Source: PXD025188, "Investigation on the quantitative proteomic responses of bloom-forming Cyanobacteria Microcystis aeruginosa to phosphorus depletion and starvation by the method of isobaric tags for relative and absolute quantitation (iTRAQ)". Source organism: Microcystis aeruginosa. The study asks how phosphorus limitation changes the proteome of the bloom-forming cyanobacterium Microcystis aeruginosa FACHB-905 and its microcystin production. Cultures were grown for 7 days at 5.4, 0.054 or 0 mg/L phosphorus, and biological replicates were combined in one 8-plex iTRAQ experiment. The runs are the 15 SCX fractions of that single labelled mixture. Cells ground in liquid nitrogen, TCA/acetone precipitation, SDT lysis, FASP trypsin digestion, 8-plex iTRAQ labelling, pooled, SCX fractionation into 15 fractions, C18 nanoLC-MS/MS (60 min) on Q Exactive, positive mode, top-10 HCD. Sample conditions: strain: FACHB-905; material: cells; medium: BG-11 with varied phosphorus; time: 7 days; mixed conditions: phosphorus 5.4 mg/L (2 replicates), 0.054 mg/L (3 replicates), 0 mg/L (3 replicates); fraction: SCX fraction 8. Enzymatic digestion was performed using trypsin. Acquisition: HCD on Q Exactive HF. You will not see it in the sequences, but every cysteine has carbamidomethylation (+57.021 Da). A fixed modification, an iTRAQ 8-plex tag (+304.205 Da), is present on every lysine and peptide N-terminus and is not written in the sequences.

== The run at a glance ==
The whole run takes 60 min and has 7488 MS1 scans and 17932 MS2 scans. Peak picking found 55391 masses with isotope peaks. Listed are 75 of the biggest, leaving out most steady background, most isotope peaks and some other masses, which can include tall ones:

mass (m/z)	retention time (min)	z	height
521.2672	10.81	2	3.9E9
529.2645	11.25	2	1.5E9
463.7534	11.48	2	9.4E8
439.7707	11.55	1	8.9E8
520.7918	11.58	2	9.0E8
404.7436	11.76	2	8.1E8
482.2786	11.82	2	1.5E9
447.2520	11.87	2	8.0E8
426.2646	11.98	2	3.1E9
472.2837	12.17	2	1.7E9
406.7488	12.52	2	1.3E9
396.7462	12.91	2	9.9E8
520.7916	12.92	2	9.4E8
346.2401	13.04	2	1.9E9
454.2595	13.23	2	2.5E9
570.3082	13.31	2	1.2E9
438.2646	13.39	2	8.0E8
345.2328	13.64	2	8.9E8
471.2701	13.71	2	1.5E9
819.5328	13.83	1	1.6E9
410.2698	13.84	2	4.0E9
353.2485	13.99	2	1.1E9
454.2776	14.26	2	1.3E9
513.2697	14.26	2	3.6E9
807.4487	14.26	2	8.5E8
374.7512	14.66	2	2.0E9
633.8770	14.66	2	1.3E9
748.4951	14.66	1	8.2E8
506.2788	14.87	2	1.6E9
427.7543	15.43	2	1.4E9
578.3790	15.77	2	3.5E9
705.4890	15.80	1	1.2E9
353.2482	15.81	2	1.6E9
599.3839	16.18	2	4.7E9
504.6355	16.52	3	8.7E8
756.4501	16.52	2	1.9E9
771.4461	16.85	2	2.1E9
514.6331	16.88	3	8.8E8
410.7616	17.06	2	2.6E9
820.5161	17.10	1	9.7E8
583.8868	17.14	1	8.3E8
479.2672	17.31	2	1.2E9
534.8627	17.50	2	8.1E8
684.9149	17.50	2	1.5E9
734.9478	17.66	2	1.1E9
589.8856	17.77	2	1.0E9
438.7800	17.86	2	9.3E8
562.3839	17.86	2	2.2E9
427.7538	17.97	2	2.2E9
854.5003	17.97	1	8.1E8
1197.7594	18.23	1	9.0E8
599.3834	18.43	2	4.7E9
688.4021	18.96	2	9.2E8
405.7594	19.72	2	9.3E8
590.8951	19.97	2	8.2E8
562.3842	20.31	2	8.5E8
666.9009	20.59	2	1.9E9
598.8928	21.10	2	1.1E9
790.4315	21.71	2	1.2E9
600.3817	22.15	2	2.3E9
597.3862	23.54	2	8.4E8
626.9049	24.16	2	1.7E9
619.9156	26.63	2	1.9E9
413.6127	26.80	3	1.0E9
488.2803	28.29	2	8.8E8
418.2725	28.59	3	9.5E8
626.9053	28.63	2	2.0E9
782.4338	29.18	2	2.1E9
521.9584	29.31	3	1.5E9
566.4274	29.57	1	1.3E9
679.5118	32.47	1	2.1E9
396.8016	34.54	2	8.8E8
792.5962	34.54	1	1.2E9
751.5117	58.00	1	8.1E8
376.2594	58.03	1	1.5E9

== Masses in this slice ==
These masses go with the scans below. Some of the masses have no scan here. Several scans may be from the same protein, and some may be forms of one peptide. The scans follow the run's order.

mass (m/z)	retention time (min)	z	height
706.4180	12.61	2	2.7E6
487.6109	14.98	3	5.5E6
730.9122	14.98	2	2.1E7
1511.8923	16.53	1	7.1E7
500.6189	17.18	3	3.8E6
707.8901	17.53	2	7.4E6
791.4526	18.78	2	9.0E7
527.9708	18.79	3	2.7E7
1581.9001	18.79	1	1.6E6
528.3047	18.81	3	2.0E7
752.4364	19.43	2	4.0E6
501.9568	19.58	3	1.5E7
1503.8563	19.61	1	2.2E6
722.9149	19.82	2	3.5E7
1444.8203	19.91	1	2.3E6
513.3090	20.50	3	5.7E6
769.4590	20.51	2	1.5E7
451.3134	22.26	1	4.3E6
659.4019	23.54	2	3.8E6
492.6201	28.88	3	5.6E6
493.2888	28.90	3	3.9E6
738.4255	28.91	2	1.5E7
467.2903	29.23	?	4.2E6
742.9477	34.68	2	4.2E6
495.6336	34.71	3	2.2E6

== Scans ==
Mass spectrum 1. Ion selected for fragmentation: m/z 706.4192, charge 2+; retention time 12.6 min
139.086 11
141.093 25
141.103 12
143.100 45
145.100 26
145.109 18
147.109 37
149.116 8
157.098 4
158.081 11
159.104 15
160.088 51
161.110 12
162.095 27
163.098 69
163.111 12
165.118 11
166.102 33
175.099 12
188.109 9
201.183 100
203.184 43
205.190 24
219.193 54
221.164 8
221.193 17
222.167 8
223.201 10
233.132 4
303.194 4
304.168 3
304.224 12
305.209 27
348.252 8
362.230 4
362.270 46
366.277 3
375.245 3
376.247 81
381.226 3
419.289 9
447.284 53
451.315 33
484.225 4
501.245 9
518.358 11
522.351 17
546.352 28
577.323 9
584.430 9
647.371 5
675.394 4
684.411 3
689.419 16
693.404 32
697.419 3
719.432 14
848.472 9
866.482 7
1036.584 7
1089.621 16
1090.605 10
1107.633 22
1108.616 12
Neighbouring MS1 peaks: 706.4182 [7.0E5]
Peptide: AAVESQAK, probability 70% / anything else, probability 30%
Peak identities:
mz,ion
305.209,cleaved tag
348.252,a1
376.247,b1
419.289,a2
447.284,b2
451.315,y1
518.358,a3
522.351,y2
546.352,b3
675.394,b4
719.432,y4-H2O
848.472,y5-H2O
866.482,y5
1036.584,y7

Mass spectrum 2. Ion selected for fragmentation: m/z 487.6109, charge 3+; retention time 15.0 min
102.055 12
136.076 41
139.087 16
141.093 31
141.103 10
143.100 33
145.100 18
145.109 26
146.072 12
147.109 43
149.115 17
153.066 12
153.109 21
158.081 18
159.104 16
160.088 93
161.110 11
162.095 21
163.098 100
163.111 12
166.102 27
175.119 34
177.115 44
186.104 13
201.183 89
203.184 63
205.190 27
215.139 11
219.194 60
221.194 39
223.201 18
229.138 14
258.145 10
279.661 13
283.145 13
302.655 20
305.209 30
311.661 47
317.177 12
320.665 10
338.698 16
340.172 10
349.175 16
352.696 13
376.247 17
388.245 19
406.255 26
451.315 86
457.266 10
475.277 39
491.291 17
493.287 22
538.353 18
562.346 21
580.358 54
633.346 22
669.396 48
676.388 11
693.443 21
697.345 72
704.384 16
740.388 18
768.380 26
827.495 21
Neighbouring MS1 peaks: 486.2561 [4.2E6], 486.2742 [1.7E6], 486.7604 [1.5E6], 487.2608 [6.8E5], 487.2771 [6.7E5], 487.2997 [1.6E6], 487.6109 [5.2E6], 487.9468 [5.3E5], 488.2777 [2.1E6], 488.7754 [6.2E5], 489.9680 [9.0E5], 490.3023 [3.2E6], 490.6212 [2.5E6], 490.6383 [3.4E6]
Peptide: TSM(+15.99)GAIEK, probability 99%
Peak identities:
mz,ion
102.055,imm(E)
305.209,cleaved tag
406.255,b1
451.315,y1
475.277,b2-H2O
493.287,b2
562.346,y2-H2O
580.358,y2
633.346,b4-CH4SO
693.443,y3
697.345,b4
704.384,b5-CH4SO
740.388,a5
768.380,b5

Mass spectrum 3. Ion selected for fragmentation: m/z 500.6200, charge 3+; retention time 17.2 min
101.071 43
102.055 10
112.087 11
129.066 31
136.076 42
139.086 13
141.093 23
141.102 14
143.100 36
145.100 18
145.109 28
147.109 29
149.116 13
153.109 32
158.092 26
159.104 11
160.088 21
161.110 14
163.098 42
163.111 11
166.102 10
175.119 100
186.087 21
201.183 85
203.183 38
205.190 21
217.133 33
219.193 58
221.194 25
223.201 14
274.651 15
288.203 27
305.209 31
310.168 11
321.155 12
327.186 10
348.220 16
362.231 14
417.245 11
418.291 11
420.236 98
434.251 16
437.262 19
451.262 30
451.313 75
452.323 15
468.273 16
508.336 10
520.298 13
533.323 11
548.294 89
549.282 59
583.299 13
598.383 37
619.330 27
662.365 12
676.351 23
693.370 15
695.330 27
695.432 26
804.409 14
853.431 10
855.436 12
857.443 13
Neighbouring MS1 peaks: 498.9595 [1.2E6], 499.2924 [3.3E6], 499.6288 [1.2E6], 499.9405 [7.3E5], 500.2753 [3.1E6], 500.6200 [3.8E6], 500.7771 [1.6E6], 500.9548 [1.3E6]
Peptide: DQAGQPFK picked at isotope +1, probability 99%
Peak identities:
mz,ion
101.071,imm(Q)
305.209,cleaved tag
348.220,y3++
420.236,b1
451.313,y1
520.298,a2
548.294,b2
598.383,y2
619.330,b3
676.351,b4
695.432,y3
804.409,b5

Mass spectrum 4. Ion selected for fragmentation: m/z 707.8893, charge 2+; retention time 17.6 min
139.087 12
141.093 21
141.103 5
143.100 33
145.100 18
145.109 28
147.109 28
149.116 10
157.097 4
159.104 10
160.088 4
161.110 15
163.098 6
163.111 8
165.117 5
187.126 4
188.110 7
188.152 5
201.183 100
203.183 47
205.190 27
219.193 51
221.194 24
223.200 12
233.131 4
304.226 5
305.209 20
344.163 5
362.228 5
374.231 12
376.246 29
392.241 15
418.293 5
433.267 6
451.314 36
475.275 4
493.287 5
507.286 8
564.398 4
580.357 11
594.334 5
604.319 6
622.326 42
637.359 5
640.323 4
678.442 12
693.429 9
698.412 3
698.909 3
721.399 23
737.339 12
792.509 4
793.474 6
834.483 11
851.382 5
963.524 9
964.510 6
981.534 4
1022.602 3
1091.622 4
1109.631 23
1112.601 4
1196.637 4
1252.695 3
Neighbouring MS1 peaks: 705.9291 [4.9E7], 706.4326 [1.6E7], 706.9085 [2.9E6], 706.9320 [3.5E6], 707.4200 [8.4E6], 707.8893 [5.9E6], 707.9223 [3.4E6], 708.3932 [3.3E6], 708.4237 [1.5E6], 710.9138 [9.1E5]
Peptide: AMDN(+0.98)NLK, probability 99%
Peak identities:
mz,ion
305.209,cleaved tag
376.246,b1
451.314,y1
507.286,b2
564.398,y2
678.442,y3
737.339,b4
793.474,y4
851.382,b5

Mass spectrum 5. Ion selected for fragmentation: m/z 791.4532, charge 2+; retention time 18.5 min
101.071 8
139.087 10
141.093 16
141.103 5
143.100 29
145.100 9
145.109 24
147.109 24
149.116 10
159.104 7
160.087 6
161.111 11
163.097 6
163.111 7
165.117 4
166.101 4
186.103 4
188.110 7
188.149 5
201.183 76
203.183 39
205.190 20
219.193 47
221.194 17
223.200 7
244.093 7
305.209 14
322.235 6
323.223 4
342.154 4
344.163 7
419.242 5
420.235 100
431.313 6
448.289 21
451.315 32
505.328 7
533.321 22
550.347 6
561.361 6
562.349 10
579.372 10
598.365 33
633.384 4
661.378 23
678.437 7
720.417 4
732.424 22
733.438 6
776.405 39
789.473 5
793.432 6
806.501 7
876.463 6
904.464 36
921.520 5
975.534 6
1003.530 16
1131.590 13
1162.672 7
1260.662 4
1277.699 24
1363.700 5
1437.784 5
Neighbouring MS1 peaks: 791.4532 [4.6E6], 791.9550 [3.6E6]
Peptide: DLQDQVQK, probability 99%
Peak identities:
mz,ion
101.071,imm(Q)
305.209,cleaved tag
420.235,b1
451.315,y1
505.328,a2
533.321,b2
561.361,y2-H2O
562.349,y2-NH3
579.372,y2
633.384,a3
661.378,b3
678.437,y3
776.405,b4
789.473,y4-NH3
806.501,y4
876.463,a5
904.464,b5
921.520,y5
975.534,a6
1003.530,b6
1131.590,b7
1162.672,y7

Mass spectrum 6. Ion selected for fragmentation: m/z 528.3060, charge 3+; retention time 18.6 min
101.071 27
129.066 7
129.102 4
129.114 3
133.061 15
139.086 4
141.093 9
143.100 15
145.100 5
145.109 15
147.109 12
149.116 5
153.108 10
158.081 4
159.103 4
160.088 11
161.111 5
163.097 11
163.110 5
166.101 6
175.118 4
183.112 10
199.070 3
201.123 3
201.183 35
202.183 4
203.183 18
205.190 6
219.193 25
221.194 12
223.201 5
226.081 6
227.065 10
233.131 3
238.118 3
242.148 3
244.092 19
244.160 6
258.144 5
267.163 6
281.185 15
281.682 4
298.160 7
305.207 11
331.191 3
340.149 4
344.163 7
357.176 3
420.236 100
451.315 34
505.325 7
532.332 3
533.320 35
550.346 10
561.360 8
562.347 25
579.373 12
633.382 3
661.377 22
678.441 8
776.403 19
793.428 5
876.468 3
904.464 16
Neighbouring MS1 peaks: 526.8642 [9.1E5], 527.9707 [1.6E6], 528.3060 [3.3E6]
Peptide: DLQDQVQK picked at isotope +1, probability 99%
Peak identities:
mz,ion
101.071,imm(Q)
357.176,int LQD
420.236,b1
451.315,y1
505.325,a2
533.320,b2
561.360,y2-H2O
562.347,y2-NH3
579.373,y2
633.382,a3
661.377,b3
678.441,y3
776.403,b4
876.468,a5
904.464,b5

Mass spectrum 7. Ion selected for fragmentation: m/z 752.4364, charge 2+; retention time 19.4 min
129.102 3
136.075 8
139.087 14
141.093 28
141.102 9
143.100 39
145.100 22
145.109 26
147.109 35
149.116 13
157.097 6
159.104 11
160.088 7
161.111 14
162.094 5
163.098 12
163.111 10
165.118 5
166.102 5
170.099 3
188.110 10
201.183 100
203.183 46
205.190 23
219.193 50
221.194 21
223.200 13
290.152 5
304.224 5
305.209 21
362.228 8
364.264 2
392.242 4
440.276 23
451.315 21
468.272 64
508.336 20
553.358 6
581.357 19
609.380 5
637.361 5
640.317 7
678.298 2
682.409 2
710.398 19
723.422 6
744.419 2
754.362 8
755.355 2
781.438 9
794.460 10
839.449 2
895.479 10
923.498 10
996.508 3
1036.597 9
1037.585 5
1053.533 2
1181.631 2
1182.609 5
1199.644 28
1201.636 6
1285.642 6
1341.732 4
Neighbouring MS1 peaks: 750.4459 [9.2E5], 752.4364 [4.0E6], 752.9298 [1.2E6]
Peptide: YIEANTGK, probability 99%
Peak identities:
mz,ion
136.075,imm(Y)
305.209,cleaved tag
440.276,a1
451.315,y1
468.272,b1
508.336,y2
553.358,a2
581.357,b2
609.380,y3
682.409,a3
710.398,b3
723.422,y4
781.438,b4
794.460,y5
895.479,b5
923.498,y6
996.508,b6
1036.597,y7
1053.533,b7

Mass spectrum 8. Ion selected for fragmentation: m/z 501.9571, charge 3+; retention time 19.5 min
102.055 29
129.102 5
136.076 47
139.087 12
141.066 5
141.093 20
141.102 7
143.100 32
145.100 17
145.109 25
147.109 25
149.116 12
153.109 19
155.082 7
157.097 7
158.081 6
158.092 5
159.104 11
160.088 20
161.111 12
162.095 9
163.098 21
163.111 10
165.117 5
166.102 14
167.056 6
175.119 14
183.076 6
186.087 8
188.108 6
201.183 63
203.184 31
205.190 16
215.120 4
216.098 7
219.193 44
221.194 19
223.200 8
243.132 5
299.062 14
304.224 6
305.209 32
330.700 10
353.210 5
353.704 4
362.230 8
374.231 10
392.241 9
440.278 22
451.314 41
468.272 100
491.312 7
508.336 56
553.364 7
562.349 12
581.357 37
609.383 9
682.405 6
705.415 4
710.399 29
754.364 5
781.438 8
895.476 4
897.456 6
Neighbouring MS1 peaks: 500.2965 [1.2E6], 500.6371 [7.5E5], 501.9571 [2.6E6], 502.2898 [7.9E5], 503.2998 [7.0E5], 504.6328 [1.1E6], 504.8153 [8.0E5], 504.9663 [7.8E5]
The same neutral mass as scan 7, in a different charge state and at about the same time. Recurring here: that scan's b1, b2, b3, b4, b5, y1, y2 and y3.
Peptide: YIEANTGK, probability 99%
Peak identities:
mz,ion
102.055,imm(E)
136.076,imm(Y)
305.209,cleaved tag
353.210,y4-H2O++
353.704,y4-NH3++
440.278,a1
451.314,y1
468.272,b1
491.312,y2-NH3
508.336,y2
553.364,a2
581.357,b2
609.383,y3
682.405,a3
705.415,y4-H2O
710.399,b3
781.438,b4
895.476,b5

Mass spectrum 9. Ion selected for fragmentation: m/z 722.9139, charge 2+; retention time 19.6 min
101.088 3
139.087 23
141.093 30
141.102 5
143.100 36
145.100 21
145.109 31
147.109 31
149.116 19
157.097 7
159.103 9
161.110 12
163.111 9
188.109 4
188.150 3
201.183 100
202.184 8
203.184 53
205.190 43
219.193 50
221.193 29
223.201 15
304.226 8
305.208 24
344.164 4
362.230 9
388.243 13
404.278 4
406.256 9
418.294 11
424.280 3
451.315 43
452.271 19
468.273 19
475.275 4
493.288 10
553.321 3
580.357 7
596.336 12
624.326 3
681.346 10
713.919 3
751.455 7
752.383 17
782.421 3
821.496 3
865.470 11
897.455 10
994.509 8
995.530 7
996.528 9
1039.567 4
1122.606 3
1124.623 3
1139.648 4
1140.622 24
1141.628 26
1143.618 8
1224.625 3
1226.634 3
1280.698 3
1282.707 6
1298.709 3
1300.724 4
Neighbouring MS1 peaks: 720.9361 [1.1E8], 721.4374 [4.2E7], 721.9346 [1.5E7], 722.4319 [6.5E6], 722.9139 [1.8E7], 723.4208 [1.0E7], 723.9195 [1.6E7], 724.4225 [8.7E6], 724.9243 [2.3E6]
Against scan 2, this peptide measures about 16.00 Da lighter. Shared peaks include scan 2's b1, b2, y1 and y2. Shifted by that mass: scan 2's b4 to 681.346, b5 to 752.383.
Peptide: TSMGAIEK, probability 99%
Peak identities:
mz,ion
305.208,cleaved tag
406.256,b1
451.315,y1
475.275,b2-H2O
493.288,b2
580.357,y2
596.336,a3
624.326,b3
681.346,b4
752.383,b5
821.496,y5
865.470,b6
994.509,b7
1039.567,y7

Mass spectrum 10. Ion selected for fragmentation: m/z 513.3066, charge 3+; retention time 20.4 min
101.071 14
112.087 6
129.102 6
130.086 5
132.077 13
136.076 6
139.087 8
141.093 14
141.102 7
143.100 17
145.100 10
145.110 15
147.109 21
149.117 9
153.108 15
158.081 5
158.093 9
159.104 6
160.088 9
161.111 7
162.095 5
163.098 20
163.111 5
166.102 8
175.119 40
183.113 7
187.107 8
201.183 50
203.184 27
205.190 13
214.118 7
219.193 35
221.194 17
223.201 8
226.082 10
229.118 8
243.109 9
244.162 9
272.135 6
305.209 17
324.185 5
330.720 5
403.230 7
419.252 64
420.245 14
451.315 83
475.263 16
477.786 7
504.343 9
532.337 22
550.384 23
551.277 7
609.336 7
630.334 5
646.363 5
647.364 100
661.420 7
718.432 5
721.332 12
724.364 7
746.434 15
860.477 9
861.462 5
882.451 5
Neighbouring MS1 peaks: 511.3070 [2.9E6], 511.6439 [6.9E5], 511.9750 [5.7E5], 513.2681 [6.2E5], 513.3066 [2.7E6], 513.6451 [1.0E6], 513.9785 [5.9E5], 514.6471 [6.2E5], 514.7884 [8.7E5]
Peptide: NLDVNQVK, probability 98%
Peak identities:
mz,ion
101.071,imm(Q)
305.209,cleaved tag
419.252,b1
451.315,y1
504.343,a2
532.337,b2
550.384,y2
630.334,b3-NH3
647.364,b3
661.420,y3-NH3
746.434,b4
860.477,b5

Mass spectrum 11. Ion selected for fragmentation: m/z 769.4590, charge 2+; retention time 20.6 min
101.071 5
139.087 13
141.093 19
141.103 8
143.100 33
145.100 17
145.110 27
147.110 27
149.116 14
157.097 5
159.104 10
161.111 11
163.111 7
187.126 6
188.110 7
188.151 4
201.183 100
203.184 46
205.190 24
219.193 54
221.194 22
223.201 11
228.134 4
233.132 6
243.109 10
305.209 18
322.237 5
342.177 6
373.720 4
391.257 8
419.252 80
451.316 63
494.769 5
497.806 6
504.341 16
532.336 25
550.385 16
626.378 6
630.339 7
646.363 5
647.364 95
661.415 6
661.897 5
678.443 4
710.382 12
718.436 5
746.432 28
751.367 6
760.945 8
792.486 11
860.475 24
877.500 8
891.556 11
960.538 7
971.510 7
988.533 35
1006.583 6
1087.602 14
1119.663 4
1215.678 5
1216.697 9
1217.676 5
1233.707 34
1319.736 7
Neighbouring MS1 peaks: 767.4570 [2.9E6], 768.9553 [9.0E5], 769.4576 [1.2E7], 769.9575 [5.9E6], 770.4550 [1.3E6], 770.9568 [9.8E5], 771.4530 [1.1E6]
The same neutral mass as scan 10, at another charge and at about the same time. The peaks in common include scan 10's b1, b2, b3, b4, b5, y1 and y2.
Peptide: NLDVNQVK, probability 98%
Peak identities:
mz,ion
101.071,imm(Q)
228.134,int QV
243.109,int NQ
305.209,cleaved tag
342.177,int VNQ
391.257,a1
419.252,b1
451.316,y1
504.341,a2
532.336,b2
550.385,y2
630.339,b3-NH3
647.364,b3
661.415,y3-NH3
678.443,y3
718.436,a4
746.432,b4
760.945,prec-NH3++
792.486,y4
860.475,b5
891.556,y5
960.538,a6
971.510,b6-NH3
988.533,b6
1006.583,y6
1087.602,b7
1119.663,y7

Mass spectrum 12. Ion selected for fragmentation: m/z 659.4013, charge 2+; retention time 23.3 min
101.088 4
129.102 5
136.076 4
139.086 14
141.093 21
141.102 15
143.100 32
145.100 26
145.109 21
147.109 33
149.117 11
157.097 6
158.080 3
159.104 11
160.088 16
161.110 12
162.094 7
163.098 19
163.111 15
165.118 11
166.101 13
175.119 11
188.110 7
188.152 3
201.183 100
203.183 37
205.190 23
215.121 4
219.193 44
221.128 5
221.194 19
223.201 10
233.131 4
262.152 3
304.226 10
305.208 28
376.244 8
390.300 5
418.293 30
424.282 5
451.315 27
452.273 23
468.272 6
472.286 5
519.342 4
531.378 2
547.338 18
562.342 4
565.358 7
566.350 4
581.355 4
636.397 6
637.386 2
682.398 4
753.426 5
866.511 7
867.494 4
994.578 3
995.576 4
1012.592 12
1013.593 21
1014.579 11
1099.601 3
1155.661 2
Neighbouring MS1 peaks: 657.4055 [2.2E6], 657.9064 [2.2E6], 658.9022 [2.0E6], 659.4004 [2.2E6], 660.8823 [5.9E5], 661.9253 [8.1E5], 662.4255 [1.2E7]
Peptide: FLASGSK, probability 30% / anything else, probability 70%
Peak identities:
mz,ion
305.208,cleaved tag
424.282,a1
451.315,y1
452.273,b1
547.338,b2-H2O
565.358,b2
636.397,b3
682.398,y4
753.426,y5
866.511,y6
867.494,b6

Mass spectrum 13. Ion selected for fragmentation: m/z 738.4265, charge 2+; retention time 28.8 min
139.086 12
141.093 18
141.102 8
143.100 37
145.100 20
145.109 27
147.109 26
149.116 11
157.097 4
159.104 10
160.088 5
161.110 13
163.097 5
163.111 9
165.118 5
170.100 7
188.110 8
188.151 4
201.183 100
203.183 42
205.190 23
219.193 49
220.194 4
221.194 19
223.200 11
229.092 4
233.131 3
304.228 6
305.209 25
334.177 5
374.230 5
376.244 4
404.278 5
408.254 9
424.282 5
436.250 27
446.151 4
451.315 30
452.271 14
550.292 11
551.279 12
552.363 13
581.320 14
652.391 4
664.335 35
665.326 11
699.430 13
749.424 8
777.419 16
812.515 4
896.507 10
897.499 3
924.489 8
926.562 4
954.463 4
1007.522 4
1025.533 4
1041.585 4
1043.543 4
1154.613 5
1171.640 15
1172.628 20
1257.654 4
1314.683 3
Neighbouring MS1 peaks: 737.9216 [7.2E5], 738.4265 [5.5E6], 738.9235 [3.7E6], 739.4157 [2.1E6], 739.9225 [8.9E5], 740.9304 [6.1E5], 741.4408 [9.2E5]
Peptide: MNNIFTK, probability 90%
Peak identities:
mz,ion
305.209,cleaved tag
408.254,a1
436.250,b1
451.315,y1
550.292,b2
552.363,y2
664.335,b3
699.430,y3
749.424,a4
777.419,b4
812.515,y4
924.489,b5
926.562,y5
1007.522,b6-H2O
1025.533,b6

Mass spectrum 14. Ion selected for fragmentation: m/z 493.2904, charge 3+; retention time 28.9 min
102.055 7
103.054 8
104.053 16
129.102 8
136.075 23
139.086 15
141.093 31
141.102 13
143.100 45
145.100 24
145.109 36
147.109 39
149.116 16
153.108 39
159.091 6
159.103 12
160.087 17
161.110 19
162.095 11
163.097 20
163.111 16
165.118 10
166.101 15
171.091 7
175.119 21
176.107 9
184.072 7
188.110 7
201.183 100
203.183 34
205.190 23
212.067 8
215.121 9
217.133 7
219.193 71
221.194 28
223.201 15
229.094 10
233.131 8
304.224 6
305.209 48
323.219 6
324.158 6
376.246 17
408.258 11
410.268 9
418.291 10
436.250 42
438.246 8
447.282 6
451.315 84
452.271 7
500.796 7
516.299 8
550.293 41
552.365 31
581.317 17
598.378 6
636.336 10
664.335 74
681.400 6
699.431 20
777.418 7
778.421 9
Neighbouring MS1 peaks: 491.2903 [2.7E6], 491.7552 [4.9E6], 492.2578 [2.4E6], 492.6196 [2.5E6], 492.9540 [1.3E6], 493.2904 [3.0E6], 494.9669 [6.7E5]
Peptide: MNNIFTK picked at isotope +2, probability 99%
Peak identities:
mz,ion
104.053,imm(M)
305.209,cleaved tag
408.258,a1
436.250,b1
451.315,y1
550.293,b2
552.365,y2
636.336,a3
664.335,b3
699.431,y3
777.418,b4
778.421,b4 M+1

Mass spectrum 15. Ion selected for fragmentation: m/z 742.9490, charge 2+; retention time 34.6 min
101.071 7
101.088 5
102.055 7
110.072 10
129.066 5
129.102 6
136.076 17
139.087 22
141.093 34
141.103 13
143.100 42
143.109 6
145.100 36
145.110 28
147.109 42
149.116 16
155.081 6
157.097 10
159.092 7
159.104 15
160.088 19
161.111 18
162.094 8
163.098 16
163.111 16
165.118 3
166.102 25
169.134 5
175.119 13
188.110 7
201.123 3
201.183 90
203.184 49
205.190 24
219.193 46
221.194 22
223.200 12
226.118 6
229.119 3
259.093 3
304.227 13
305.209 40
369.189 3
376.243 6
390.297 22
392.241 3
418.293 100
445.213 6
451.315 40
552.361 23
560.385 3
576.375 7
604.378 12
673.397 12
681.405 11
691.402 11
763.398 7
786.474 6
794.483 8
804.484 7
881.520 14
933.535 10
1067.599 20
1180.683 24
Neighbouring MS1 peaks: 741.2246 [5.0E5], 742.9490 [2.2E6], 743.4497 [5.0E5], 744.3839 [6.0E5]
Peptide: IWSLETK, probability 90%
Peak identities:
mz,ion
102.055,imm(E)
159.092,imm(W)
305.209,cleaved tag
390.297,a1
418.293,b1
451.315,y1
552.361,y2
576.375,a2
604.378,b2
673.397,b3-H2O
681.405,y3
691.402,b3
786.474,b4-H2O
794.483,y4
804.484,b4
881.520,y5
933.535,b5
1067.599,y6

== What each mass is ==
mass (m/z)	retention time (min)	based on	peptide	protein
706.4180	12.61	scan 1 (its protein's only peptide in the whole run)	AAVESQAK (uncertain)	psb27, if the peptide is right (rests on one peptide)
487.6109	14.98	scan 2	TSM(+15.99)GAIEK	frr
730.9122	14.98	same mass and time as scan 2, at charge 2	TSM(+15.99)GAIEK	frr
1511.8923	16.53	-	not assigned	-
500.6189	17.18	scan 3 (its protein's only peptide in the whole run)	DQAGQPFK picked at isotope +1	rfbC (rests on one peptide)
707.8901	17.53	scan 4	AMDN(+0.98)NLK	Glycosyl transferase (B0JTT7)
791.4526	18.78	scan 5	DLQDQVQK	frr
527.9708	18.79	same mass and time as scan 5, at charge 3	DLQDQVQK	frr
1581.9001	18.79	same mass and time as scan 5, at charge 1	DLQDQVQK	frr
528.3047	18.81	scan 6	DLQDQVQK picked at isotope +1	frr
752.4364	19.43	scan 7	YIEANTGK	Glycosyl transferase (B0JTT7)
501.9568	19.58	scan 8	YIEANTGK	Glycosyl transferase (B0JTT7)
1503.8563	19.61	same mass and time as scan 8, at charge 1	YIEANTGK	Glycosyl transferase (B0JTT7)
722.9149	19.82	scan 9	TSMGAIEK	frr
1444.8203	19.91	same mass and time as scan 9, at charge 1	TSMGAIEK	frr
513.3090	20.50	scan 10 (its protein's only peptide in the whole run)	NLDVNQVK	Protease (B0JXC4) (rests on one peptide)
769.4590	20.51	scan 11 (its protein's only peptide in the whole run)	NLDVNQVK	Protease (B0JXC4) (rests on one peptide)
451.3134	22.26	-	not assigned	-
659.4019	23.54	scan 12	FLASGSK (only a guess)	WD-repeat protein (B0JV16), if the peptide is right
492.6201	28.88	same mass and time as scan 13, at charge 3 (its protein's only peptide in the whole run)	MNNIFTK	ycf50 (rests on one peptide)
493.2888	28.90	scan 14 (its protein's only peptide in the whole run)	MNNIFTK picked at isotope +2	ycf50 (rests on one peptide)
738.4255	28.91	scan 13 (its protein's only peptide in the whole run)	MNNIFTK	ycf50 (rests on one peptide)
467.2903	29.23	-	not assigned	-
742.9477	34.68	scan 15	IWSLETK	WD-repeat protein (B0JV16)
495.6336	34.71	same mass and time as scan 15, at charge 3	IWSLETK	WD-repeat protein (B0JV16)

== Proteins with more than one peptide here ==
- Scans 2, 5, 6 and 9: 2 peptides of Ribosome-recycling factor (frr, B0JKT7). These scans cover residues 70-77 and 152-159 of its 182 residues.
- Scans 4, 7 and 8: 2 peptides of Glycosyl transferase (MAE_13030, B0JTT7). These scans cover residues 231-237 and 297-304 of its 320 residues.